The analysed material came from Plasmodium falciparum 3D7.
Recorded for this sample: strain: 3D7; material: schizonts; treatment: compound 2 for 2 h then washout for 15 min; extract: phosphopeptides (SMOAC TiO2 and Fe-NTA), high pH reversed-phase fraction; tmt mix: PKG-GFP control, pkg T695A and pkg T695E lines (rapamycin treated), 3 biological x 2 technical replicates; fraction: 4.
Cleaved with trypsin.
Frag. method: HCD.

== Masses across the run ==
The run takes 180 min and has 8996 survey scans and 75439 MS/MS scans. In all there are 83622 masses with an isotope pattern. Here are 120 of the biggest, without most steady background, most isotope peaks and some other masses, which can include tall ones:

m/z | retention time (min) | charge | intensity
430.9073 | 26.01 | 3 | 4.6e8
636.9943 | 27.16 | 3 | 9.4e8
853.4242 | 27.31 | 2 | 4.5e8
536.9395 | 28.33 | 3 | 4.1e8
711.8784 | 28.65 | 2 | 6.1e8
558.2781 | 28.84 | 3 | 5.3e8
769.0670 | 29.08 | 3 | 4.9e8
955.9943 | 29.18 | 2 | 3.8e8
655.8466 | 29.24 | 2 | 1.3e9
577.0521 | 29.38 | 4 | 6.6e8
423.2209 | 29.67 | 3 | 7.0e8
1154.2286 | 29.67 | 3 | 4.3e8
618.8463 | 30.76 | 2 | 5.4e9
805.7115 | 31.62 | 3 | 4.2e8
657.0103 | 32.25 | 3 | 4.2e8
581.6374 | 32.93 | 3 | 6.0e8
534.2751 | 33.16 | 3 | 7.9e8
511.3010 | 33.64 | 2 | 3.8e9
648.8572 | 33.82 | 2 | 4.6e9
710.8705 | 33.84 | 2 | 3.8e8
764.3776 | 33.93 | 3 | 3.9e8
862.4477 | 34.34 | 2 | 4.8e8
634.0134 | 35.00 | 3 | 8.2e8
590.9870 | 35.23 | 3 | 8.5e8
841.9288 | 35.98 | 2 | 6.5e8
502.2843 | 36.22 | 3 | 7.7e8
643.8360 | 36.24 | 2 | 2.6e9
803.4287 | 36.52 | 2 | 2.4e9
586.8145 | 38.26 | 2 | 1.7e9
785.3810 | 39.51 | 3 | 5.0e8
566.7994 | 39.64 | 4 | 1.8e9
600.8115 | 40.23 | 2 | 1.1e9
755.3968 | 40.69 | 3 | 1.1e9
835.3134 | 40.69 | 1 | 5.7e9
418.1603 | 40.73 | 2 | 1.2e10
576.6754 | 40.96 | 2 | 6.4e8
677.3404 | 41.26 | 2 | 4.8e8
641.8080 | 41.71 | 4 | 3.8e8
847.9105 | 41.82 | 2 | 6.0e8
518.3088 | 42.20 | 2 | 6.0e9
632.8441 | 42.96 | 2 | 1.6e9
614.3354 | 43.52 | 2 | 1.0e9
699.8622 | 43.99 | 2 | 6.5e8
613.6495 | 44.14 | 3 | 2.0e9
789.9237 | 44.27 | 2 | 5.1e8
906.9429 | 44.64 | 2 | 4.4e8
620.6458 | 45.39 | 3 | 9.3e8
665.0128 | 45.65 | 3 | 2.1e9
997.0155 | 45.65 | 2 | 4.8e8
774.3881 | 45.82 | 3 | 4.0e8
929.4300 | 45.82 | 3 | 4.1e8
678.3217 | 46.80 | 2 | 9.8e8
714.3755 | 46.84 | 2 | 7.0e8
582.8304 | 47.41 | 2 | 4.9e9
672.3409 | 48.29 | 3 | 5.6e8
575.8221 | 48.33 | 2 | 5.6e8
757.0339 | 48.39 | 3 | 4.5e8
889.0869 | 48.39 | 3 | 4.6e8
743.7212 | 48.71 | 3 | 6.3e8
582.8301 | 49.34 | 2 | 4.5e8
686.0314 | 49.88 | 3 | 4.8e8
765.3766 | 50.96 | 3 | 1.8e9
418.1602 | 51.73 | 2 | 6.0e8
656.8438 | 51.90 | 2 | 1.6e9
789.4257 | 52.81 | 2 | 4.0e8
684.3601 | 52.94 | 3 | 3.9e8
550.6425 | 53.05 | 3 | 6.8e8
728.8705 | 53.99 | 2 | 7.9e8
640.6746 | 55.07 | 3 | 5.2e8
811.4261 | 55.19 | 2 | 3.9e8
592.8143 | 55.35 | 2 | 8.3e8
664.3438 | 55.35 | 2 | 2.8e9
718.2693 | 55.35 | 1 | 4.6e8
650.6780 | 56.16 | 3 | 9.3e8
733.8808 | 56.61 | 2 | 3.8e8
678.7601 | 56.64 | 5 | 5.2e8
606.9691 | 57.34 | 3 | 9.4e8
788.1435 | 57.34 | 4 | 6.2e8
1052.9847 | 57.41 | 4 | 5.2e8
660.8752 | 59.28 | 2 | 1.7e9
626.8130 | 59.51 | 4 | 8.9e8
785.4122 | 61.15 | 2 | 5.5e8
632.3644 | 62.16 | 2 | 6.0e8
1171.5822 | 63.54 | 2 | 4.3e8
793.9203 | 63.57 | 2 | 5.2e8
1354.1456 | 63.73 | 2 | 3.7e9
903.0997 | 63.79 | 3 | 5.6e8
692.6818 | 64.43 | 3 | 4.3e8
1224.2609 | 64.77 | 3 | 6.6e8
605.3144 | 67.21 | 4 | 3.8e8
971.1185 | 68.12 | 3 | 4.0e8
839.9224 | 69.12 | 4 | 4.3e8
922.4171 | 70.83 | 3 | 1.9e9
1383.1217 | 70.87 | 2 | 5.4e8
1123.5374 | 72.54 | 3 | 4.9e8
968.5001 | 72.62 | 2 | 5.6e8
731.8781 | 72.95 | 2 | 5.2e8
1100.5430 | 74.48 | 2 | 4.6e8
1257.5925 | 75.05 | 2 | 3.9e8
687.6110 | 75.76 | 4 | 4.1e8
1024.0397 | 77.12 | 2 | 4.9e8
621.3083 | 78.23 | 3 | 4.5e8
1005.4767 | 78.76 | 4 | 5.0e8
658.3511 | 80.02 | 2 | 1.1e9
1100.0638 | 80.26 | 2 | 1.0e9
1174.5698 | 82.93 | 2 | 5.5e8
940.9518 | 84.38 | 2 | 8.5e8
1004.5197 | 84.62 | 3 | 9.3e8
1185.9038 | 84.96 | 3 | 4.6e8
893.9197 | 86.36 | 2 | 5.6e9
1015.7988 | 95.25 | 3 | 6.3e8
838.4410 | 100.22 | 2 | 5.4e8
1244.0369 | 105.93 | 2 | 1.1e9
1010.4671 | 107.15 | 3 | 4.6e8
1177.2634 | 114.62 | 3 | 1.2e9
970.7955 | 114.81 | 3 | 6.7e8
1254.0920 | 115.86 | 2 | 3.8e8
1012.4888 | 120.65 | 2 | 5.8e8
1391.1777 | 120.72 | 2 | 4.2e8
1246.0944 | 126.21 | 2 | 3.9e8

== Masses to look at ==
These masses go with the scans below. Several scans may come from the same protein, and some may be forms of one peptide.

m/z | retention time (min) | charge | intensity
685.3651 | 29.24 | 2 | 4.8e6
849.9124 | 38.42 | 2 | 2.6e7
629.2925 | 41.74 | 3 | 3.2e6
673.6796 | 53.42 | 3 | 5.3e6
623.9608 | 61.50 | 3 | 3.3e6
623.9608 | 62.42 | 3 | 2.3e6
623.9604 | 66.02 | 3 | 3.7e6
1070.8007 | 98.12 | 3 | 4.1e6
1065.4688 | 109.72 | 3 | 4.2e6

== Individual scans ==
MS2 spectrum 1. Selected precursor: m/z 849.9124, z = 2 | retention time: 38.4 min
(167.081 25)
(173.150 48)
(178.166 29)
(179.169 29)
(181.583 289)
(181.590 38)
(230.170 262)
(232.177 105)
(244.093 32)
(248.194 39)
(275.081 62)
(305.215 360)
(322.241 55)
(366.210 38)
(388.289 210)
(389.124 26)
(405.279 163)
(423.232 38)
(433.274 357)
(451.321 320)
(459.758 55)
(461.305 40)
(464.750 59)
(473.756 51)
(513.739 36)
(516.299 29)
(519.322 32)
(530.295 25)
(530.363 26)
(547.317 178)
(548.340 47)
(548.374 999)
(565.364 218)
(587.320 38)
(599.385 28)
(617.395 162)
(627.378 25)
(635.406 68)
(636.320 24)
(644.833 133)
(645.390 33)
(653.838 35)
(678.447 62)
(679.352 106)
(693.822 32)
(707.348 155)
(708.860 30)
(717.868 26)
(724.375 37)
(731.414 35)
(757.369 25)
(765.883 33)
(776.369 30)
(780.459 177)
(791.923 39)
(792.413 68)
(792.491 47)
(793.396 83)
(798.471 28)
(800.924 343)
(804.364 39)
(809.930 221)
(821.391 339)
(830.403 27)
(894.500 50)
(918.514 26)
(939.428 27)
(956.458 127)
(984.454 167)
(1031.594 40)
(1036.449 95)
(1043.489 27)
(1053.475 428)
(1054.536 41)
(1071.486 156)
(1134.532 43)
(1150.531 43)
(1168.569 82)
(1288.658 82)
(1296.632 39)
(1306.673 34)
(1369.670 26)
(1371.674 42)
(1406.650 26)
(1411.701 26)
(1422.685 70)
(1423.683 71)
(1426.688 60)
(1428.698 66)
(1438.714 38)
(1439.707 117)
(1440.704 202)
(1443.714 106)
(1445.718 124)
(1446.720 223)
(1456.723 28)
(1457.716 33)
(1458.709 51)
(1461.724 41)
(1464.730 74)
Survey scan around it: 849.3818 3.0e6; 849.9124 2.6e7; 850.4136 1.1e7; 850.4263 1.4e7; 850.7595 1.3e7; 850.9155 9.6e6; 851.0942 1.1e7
Fragment annotation: 451.321 is y1, 548.374 is y2, 433.274 is b1, 547.317 is b2, 707.348 is b3, 821.391 is b4, 984.454 is b5, 530.363 is y2-H2O, 617.395 is y3-H3PO4, 780.459 is y4-H3PO4, 894.500 is y5-H3PO4, 1054.536 is y6-H3PO4, 1168.569 is y7-H3PO4, 530.295 is b2-NH3, 804.364 is b4-NH3, 1053.475 is b6-H3PO4, 1150.531 is b7-H3PO4, 405.279 is a1, 519.322 is a2, 679.352 is a3, 793.396 is a4, 956.458 is a5, 800.924 is parent-H3PO4++, 275.081 is NC(cam) internal, 389.124 is NC(cam)N internal, 305.215 is cleaved tag
First choice: (tmtpro)-QNC(cam)NYS(ph)PK(tmtpro)
Probability: 99%
Could also be: n/a

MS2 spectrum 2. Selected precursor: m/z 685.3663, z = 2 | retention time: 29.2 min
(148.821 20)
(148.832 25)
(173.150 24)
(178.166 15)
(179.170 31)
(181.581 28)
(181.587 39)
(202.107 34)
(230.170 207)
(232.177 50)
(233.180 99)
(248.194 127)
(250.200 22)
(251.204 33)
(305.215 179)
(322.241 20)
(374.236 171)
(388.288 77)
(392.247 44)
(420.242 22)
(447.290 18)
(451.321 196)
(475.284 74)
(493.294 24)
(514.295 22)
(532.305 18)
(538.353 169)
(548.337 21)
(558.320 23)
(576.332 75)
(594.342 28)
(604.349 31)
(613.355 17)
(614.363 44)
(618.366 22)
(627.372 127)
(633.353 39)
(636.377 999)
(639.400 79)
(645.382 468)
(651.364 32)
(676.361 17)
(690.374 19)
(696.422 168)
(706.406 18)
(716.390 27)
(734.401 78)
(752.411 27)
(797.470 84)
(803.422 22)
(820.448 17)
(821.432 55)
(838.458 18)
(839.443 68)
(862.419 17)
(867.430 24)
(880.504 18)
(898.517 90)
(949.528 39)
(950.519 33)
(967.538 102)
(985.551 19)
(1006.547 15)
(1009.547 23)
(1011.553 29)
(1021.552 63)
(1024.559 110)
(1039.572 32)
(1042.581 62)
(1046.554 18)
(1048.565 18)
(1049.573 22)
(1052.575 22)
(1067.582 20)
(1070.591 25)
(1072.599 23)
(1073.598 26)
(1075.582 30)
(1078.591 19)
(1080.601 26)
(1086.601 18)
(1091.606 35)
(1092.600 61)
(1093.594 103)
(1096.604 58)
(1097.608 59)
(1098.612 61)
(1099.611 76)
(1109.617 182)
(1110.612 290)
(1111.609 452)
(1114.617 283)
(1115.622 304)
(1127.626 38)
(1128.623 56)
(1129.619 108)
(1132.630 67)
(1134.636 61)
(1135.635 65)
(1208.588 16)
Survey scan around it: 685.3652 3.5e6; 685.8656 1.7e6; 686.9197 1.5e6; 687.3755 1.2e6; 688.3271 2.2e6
Fragment annotation: 451.321 is y1, 538.353 is y2, 639.400 is y3, 696.422 is y4, 797.470 is y5, 898.517 is y6, 880.504 is y6-H2O, 475.284 is b2-H3PO4, 576.332 is b3-H3PO4, 633.353 is b4-H3PO4, 734.401 is b5-H3PO4, 821.432 is b6-H3PO4, 636.377 is parent-H3PO4++, 676.361 is parent-H2O++, 305.215 is cleaved tag
First choice: (tmtpro)-S(ph)TTGTSK(tmtpro)
Probability: 80%
Could also be: (tmtpro)-ST(ph)TGTSK(tmtpro) (confidence 15%); (tmtpro)-STT(ph)GTSK(tmtpro) (confidence 5%)
Same sequence; the site is what is uncertain.

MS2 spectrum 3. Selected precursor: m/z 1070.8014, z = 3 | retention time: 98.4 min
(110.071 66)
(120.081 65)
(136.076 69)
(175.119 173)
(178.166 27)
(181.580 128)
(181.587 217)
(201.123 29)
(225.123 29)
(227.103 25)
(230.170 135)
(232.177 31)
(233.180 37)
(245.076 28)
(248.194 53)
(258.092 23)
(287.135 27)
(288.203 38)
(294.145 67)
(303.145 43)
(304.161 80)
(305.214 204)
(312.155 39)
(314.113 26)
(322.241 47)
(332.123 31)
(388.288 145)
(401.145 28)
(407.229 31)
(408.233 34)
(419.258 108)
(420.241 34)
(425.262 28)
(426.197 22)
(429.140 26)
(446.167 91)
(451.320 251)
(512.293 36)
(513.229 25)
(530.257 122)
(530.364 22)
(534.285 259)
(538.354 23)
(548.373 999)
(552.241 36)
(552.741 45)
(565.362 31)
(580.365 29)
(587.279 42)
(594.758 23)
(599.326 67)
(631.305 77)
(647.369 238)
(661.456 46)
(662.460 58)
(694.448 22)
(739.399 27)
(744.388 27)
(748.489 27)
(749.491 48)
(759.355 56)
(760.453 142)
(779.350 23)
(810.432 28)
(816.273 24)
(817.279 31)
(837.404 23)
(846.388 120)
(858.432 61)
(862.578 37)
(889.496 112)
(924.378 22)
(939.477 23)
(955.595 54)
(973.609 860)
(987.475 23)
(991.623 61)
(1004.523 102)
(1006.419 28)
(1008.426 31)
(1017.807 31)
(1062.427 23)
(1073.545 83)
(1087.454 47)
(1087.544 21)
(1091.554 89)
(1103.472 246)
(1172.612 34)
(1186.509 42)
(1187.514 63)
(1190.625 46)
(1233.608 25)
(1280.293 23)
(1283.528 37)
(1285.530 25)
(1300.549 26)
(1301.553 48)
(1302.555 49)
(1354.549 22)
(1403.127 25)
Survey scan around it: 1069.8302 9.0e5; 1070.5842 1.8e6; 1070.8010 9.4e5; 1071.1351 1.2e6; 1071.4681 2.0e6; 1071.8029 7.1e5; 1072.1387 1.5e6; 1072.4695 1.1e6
Fragment annotation: 175.119 is y1, 288.203 is y2, 425.262 is y3, 512.293 is y4, 599.326 is y5, 759.355 is y6, 846.388 is y7, 1006.419 is y8, 1103.472 is y9, 552.241 is y9++, 419.258 is b1, 534.285 is b2, 647.369 is b3, 760.453 is b4, 889.496 is b5, 1004.523 is b6, 1091.554 is b7, 1190.625 is b8, 408.233 is y3-NH3, 1186.509 is y10-CH4SO, 1300.549 is y11-CH4SO, 1073.545 is b7-H2O, 1172.612 is b8-H2O, 110.071 is immonium H, 120.081 is immonium F, 305.214 is cleaved tag, 552.741 is y9++ isotope
First choice: (tmtpro)-NDLLEDSVNS(ph)FDLNM(ox)PC(cam)SC(cam)SSHLR
Probability: 98%
Could also be: n/a

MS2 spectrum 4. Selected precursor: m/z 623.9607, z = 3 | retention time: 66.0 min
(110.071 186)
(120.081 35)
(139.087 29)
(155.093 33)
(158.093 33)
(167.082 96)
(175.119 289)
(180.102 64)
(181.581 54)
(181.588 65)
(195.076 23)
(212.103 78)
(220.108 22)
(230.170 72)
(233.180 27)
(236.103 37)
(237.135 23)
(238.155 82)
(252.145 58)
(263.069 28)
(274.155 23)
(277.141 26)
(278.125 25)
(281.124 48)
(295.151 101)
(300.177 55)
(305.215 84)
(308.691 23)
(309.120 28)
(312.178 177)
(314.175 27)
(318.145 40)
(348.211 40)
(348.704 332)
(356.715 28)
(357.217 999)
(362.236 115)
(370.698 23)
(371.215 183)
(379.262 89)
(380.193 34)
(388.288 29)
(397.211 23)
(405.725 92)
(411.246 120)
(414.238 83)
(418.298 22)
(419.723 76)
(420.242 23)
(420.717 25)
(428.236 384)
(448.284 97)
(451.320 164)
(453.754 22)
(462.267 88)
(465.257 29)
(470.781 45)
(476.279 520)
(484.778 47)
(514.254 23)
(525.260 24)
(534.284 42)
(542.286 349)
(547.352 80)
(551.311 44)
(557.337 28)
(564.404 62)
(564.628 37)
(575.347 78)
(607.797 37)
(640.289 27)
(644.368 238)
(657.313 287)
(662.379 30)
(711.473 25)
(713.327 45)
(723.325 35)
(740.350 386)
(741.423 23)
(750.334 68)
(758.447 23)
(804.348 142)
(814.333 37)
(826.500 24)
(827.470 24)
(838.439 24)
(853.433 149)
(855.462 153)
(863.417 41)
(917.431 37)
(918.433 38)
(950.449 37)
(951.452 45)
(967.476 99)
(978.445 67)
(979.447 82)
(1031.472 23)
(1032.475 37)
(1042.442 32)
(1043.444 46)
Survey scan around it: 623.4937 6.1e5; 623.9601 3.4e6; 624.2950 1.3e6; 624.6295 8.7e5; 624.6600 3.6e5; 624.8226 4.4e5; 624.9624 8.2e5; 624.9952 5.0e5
Fragment annotation: 175.119 is y1, 312.178 is y2, 411.246 is y3, 542.286 is y4, 657.313 is y5, 804.348 is y6, 917.431 is y7, 1031.472 is y8, 362.236 is b1, 476.279 is b2, 575.347 is b3, 158.093 is y1-NH3, 295.151 is y2-NH3, 525.260 is y4-NH3, 640.289 is y5-NH3, 740.350 is y6-CH4SO, 853.433 is y7-CH4SO, 967.476 is y8-CH4SO, 557.337 is b3-H2O, 644.368 is b4-H3PO4, 741.423 is b5-H3PO4, 855.462 is b6-H3PO4, 448.284 is a2, 547.352 is a3, 110.071 is immonium H, 305.215 is cleaved tag, 918.433 is y7 isotope
First choice: (tmtpro)-GNVS(ph)PNIM(ox)DMVHR
Probability: 99%
Could also be: n/a

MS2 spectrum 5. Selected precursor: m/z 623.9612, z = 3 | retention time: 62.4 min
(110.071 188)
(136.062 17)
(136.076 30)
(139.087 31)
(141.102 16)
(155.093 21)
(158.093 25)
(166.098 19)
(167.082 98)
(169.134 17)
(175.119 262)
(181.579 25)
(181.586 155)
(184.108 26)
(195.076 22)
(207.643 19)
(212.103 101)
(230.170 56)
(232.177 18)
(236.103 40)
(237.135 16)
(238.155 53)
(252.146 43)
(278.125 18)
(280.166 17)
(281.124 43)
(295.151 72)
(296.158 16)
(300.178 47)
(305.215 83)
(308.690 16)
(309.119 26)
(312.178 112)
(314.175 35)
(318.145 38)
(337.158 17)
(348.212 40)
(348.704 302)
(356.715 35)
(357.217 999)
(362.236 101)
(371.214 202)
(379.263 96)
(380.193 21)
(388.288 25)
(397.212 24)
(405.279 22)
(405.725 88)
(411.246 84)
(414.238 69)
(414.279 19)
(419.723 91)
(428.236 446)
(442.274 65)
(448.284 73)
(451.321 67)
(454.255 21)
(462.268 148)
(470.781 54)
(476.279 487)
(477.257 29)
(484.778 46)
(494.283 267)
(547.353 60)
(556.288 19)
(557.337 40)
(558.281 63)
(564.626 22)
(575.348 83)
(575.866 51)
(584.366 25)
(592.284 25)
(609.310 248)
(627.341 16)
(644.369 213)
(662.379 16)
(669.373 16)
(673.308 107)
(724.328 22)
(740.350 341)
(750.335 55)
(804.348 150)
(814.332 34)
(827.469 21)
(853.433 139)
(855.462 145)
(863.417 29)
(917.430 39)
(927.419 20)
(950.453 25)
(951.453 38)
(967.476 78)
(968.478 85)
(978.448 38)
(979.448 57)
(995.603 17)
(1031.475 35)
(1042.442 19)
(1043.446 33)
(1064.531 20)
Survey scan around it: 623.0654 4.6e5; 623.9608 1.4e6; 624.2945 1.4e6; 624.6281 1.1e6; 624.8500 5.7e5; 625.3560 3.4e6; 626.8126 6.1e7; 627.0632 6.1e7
The same precursor as scan 4, but 4 min earlier. A modification may sit on another residue here, which would move the fragments between the two sites. Shared peaks include scan 4's b2, b3, y1, y2, y3, y6, y7 and y8.
Fragment annotation: 175.119 is y1, 312.178 is y2, 411.246 is y3, 558.281 is y4, 673.308 is y5, 337.158 is y5++, 804.348 is y6, 917.430 is y7, 1031.475 is y8, 362.236 is b1, 476.279 is b2, 575.348 is b3, 158.093 is y1-NH3, 295.151 is y2-NH3, 494.283 is y4-CH4SO, 609.310 is y5-CH4SO, 740.350 is y6-CH4SO, 853.433 is y7-CH4SO, 967.476 is y8-CH4SO, 1064.531 is y9-CH4SO, 557.337 is b3-H2O, 644.369 is b4-H3PO4, 724.328 is b4-H2O, 855.462 is b6-H3PO4, 448.284 is a2, 547.353 is a3, 110.071 is immonium H, 305.215 is cleaved tag, 968.478 is y8-CH4SO isotope
First choice: (tmtpro)-GNVS(ph)PNIMDM(ox)VHR
Probability: 99%
Could also be: n/a

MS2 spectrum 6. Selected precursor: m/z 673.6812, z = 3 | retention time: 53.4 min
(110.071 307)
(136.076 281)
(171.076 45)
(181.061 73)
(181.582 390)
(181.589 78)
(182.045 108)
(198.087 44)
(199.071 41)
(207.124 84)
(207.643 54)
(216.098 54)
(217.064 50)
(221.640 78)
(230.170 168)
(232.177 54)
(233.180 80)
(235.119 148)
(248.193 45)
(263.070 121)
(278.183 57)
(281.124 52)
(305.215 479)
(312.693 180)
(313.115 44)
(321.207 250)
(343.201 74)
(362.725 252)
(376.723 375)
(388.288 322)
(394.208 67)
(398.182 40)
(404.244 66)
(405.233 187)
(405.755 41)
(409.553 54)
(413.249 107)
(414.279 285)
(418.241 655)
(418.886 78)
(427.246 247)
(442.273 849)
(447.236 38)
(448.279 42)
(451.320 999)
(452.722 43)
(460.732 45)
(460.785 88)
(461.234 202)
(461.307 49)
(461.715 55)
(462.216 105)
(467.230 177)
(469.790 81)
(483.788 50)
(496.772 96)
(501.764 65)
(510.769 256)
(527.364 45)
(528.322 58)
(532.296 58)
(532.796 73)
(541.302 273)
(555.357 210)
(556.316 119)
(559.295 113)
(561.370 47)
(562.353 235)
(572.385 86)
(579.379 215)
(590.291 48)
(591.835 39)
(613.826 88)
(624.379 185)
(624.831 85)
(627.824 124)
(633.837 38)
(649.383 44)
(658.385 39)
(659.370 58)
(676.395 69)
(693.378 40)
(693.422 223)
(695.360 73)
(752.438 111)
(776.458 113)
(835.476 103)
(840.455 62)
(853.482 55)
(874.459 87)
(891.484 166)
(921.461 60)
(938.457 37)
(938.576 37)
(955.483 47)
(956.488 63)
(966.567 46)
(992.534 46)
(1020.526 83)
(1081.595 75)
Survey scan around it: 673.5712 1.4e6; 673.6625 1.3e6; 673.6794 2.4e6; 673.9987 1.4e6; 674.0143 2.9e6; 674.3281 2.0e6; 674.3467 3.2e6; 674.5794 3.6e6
Fragment annotation: 451.320 is y1, 579.379 is y2, 693.422 is y3, 840.455 is y4, 955.483 is y5, 442.273 is b1, 221.640 is b1++, 555.357 is b2, 278.183 is b2++, 590.291 is b7++, 561.370 is y2-H2O, 562.353 is y2-NH3, 676.395 is y3-NH3, 776.458 is y4-CH4SO, 891.484 is y5-CH4SO, 938.457 is y5-NH3, 624.379 is b3-H3PO4, 312.693 is b3-H3PO4++, 752.438 is b4-H3PO4, 376.723 is b4-H3PO4++, 853.482 is b5-H3PO4, 427.246 is b5-H3PO4++, 467.230 is b5-H2O++, 966.567 is b6-H3PO4, 483.788 is b6-H3PO4++, 1081.595 is b7-H3PO4, 541.302 is b7-H3PO4++, 414.279 is a1, 527.364 is a2, 263.070 is DM(ox) internal, 110.071 is immonium H, 305.215 is cleaved tag
First choice: (tmtpro)-HLS(ph)QTIDM(ox)NQK(tmtpro)
Probability: 99%
Could also be: n/a

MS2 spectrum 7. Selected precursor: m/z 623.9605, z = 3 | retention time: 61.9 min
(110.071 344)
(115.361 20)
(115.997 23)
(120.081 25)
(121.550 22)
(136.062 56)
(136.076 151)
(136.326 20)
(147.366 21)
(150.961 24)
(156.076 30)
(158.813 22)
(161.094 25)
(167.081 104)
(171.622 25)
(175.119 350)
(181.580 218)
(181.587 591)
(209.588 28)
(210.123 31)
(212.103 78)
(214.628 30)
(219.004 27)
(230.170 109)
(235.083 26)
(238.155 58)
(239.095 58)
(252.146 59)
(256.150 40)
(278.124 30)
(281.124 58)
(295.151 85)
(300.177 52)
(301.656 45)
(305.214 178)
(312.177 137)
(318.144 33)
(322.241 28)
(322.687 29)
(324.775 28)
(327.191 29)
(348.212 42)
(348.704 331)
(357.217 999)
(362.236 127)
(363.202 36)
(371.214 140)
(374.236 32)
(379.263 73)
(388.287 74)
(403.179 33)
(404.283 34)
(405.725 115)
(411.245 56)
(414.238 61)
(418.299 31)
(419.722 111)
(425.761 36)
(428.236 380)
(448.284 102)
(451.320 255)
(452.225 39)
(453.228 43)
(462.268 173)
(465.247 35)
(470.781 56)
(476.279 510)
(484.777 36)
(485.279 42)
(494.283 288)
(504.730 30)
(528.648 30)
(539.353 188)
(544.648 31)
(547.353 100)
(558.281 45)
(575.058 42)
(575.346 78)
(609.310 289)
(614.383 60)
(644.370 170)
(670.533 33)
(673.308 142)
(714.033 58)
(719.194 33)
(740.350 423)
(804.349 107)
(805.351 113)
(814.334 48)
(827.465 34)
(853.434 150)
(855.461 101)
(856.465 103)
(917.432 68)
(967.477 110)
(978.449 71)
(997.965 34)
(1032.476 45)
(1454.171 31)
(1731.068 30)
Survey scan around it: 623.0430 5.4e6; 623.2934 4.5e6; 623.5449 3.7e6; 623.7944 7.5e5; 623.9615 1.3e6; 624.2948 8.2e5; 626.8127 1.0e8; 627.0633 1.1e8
Same precursor as scan 4, but 4 min earlier. A modification may sit on another residue here, which would move the fragments between the two sites. Recurring here: scan 4's b1, b2, b3, y1, y2, y3, y6 and y7.
Fragment annotation: 175.119 is y1, 312.177 is y2, 411.245 is y3, 558.281 is y4, 673.308 is y5, 804.349 is y6, 917.432 is y7, 362.236 is b1, 476.279 is b2, 575.346 is b3, 295.151 is y2-NH3, 494.283 is y4-CH4SO, 609.310 is y5-CH4SO, 740.350 is y6-CH4SO, 853.434 is y7-CH4SO, 967.477 is y8-CH4SO, 644.370 is b4-H3PO4, 855.461 is b6-H3PO4, 448.284 is a2, 547.353 is a3, 110.071 is immonium H, 305.214 is cleaved tag, 856.465 is b6-H3PO4 isotope
First choice: (tmtpro)-GNVS(ph)PNIMDM(ox)VHR
Probability: 99%
Could also be: n/a

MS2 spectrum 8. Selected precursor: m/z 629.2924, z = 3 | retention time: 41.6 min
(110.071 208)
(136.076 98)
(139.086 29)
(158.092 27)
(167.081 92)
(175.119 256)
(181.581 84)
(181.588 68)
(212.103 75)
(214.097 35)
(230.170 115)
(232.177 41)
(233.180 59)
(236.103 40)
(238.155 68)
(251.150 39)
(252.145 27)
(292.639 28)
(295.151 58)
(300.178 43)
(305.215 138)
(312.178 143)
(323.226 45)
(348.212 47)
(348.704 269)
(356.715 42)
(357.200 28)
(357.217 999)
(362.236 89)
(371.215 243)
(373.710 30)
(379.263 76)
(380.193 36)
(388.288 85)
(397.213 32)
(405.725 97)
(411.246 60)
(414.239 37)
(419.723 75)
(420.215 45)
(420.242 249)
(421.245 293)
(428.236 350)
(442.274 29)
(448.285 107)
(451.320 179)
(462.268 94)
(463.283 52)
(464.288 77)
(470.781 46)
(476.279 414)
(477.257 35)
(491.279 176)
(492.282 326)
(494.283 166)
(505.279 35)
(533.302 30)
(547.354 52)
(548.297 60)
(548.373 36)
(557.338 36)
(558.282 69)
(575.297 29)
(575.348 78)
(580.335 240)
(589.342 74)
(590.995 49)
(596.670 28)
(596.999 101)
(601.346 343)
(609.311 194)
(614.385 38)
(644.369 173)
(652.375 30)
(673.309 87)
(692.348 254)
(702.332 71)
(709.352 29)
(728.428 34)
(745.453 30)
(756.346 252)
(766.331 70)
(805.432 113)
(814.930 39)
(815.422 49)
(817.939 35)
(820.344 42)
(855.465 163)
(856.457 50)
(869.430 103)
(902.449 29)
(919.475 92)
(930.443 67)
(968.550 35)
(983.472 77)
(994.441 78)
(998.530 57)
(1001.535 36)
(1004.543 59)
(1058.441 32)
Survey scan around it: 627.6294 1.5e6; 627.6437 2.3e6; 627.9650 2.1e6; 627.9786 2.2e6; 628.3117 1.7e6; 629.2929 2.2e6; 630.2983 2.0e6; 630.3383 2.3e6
Against scan 5, the neutral mass is about 15.99 Da heavier. Shared peaks include scan 5's b1, b2, b3, y1, y2, y3, y4 and y5. Moved by the same mass: that scan's y6 to 820.344.
Fragment annotation: 175.119 is y1, 312.178 is y2, 411.246 is y3, 558.282 is y4, 673.309 is y5, 820.344 is y6, 362.236 is b1, 476.279 is b2, 575.348 is b3, 158.092 is y1-NH3, 295.151 is y2-NH3, 494.283 is y4-CH4SO, 609.311 is y5-CH4SO, 756.346 is y6-CH4SO, 869.430 is y7-CH4SO, 983.472 is y8-CH4SO, 557.338 is b3-H2O, 644.369 is b4-H3PO4, 855.465 is b6-H3PO4, 968.550 is b7-H3PO4, 448.285 is a2, 547.354 is a3, 110.071 is immonium H, 305.215 is cleaved tag
First choice: (tmtpro)-GNVS(ph)PNIM(ox)DM(ox)VHR
Probability: 99%
Could also be: n/a

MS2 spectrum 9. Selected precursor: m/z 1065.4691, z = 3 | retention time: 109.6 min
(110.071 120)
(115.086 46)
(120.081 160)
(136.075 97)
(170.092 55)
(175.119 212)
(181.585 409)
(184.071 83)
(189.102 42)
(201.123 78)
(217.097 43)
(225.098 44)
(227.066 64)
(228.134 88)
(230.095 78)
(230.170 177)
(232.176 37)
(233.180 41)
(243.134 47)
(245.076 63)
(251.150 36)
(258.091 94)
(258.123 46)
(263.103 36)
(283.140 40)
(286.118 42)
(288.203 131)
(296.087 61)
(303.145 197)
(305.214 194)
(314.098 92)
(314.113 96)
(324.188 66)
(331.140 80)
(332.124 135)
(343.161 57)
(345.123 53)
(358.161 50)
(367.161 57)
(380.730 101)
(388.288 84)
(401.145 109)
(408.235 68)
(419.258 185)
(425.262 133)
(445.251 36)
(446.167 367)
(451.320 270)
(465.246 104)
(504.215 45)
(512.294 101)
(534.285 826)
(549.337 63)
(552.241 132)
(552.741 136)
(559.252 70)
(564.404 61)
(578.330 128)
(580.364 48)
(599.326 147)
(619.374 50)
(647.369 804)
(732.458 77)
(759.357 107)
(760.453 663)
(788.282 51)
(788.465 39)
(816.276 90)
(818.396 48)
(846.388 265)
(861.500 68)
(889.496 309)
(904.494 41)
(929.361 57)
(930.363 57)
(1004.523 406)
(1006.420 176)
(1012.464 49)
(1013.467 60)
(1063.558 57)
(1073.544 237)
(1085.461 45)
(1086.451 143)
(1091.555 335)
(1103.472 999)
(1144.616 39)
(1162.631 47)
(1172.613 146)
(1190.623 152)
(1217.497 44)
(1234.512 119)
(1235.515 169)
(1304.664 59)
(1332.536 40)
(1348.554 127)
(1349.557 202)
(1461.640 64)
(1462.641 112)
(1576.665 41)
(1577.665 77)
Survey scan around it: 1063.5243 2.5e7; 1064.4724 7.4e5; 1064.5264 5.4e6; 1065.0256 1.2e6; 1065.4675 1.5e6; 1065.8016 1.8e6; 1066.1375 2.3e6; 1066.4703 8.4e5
Compared with scan 3, the neutral mass is about 16.00 Da lighter. Recurring here: that scan's y3, y4, y5, y6, y7, y8, y9 and y9++.
Fragment annotation: 175.119 is y1, 288.203 is y2, 425.262 is y3, 512.294 is y4, 599.326 is y5, 759.357 is y6, 846.388 is y7, 1006.420 is y8, 1103.472 is y9, 552.241 is y9++, 1234.512 is y10, 1348.554 is y11, 1461.640 is y12, 1576.665 is y13, 419.258 is b1, 534.285 is b2, 647.369 is b3, 760.453 is b4, 889.496 is b5, 1004.523 is b6, 1091.555 is b7, 1190.623 is b8, 1304.664 is b9, 408.235 is y3-NH3, 1085.461 is y9-H2O, 1086.451 is y9-NH3, 1217.497 is y10-NH3, 1073.544 is b7-H2O, 1172.613 is b8-H2O, 619.374 is a3, 732.458 is a4, 861.500 is a5, 1063.558 is a7, 1162.631 is a8, 225.098 is SH internal, 227.066 is ED-H2O internal, 228.134 is LN internal, 230.095 is PC(cam)-CO internal, 243.134 is LE internal, 245.076 is ED internal, 251.150 is HL internal, 258.091 is PC(cam) internal, 263.103 is FD internal, 343.161 is DLN internal, 345.123 is PC(cam)S internal, 358.161 is LED internal, 110.071 is immonium H, 120.081 is immonium F, 305.214 is cleaved tag, 552.741 is y9++ isotope, 1235.515 is y10 isotope, 1349.557 is y11 isotope, 1462.641 is y12 isotope, 1577.665 is y13 isotope
First choice: (tmtpro)-NDLLEDSVNS(ph)FDLNMPC(cam)SC(cam)SSHLR
Probability: 99%
Could also be: n/a

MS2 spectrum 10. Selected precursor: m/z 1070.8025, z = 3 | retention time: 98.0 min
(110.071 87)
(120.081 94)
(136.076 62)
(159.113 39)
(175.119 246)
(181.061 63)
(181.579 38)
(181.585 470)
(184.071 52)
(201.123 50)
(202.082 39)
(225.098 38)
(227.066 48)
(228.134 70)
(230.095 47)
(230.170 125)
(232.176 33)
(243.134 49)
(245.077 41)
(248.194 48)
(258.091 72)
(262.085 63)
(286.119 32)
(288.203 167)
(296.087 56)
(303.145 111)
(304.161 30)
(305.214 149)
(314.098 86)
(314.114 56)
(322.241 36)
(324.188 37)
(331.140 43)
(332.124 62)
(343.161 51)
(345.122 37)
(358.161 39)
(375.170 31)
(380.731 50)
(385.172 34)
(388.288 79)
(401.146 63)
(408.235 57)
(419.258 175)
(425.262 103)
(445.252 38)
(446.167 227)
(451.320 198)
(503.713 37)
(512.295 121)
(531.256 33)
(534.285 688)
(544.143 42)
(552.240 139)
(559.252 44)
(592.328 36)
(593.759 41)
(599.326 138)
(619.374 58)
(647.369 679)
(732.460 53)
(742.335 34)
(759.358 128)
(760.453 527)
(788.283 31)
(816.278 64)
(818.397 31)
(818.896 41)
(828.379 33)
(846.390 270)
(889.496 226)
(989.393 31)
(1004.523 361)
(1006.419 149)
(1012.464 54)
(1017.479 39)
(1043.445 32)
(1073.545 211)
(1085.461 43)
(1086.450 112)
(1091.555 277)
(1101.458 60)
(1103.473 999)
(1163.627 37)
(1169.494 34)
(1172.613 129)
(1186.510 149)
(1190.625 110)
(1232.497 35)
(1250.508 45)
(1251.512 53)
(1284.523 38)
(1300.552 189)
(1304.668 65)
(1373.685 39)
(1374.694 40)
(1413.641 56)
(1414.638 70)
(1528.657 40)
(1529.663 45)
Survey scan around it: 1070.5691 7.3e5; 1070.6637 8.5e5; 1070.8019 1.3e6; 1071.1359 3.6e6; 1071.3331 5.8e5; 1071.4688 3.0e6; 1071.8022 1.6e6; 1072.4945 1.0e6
Same precursor as scan 3 and at about the same time. Shared peaks include that scan's y3, y4, y5, y6, y7, y8, y9 and y9++.
Fragment annotation: 175.119 is y1, 288.203 is y2, 425.262 is y3, 512.295 is y4, 599.326 is y5, 759.358 is y6, 846.390 is y7, 1006.419 is y8, 503.713 is y8++, 1103.473 is y9, 552.240 is y9++, 1250.508 is y10, 419.258 is b1, 534.285 is b2, 647.369 is b3, 760.453 is b4, 889.496 is b5, 1004.523 is b6, 1091.555 is b7, 1190.625 is b8, 1304.668 is b9, 408.235 is y3-NH3, 742.335 is y6-NH3, 828.379 is y7-H2O, 989.393 is y8-NH3, 1085.461 is y9-H2O, 1086.450 is y9-NH3, 1186.510 is y10-CH4SO, 1232.497 is y10-H2O, 1300.552 is y11-CH4SO, 1413.641 is y12-CH4SO, 1528.657 is y13-CH4SO, 1073.545 is b7-H2O, 1172.613 is b8-H2O, 1373.685 is b10-H3PO4, 619.374 is a3, 732.460 is a4, 225.098 is SH internal, 227.066 is ED-H2O internal, 228.134 is LN internal, 230.095 is PC(cam)-CO internal, 243.134 is LE internal, 245.077 is ED internal, 258.091 is PC(cam) internal, 262.085 is NM(ox) internal, 343.161 is DLN internal, 345.122 is PC(cam)S internal, 358.161 is LED internal, 375.170 is LNM(ox) internal, 544.143 is NS(ph)FD internal, 110.071 is immonium H, 120.081 is immonium F, 305.214 is cleaved tag, 1251.512 is y10 isotope, 1374.694 is b10-H3PO4 isotope, 1414.638 is y12-CH4SO isotope, 1529.663 is y13-CH4SO isotope
First choice: (tmtpro)-NDLLEDSVNS(ph)FDLNM(ox)PC(cam)SC(cam)SSHLR
Probability: 99%
Could also be: n/a

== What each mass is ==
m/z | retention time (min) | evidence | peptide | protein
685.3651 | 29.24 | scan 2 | (tmtpro)-S(ph)TTGTSK(tmtpro) (site uncertain) | AP2 domain transcription factor AP2-EXP (Q8IKH2)
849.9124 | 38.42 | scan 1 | (tmtpro)-QNC(cam)NYS(ph)PK(tmtpro) | AP2 domain transcription factor AP2-EXP (Q8IKH2)
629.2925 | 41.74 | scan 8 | (tmtpro)-GNVS(ph)PNIM(ox)DM(ox)VHR | AP2 domain transcription factor AP2-EXP (Q8IKH2)
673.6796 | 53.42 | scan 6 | (tmtpro)-HLS(ph)QTIDM(ox)NQK(tmtpro) | AP2 domain transcription factor AP2-EXP (Q8IKH2)
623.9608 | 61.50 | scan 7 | (tmtpro)-GNVS(ph)PNIMDM(ox)VHR | AP2 domain transcription factor AP2-EXP (Q8IKH2)
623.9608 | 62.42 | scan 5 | (tmtpro)-GNVS(ph)PNIMDM(ox)VHR | AP2 domain transcription factor AP2-EXP (Q8IKH2)
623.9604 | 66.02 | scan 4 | (tmtpro)-GNVS(ph)PNIM(ox)DMVHR | AP2 domain transcription factor AP2-EXP (Q8IKH2)
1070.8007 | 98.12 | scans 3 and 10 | (tmtpro)-NDLLEDSVNS(ph)FDLNM(ox)PC(cam)SC(cam)SSHLR | AP2 domain transcription factor AP2-EXP (Q8IKH2)
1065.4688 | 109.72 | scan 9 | (tmtpro)-NDLLEDSVNS(ph)FDLNMPC(cam)SC(cam)SSHLR | AP2 domain transcription factor AP2-EXP (Q8IKH2)

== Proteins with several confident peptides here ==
- Scans 1, 2, 3, 4, 5, 6, 7, 8, 9 and 10: 5 peptides of AP2 domain transcription factor AP2-EXP (PF3D7_1466400, Q8IKH2). These scans cover residues 465-477, 562-585, 668-678, 720-727 and 736-742 of its 813 residues.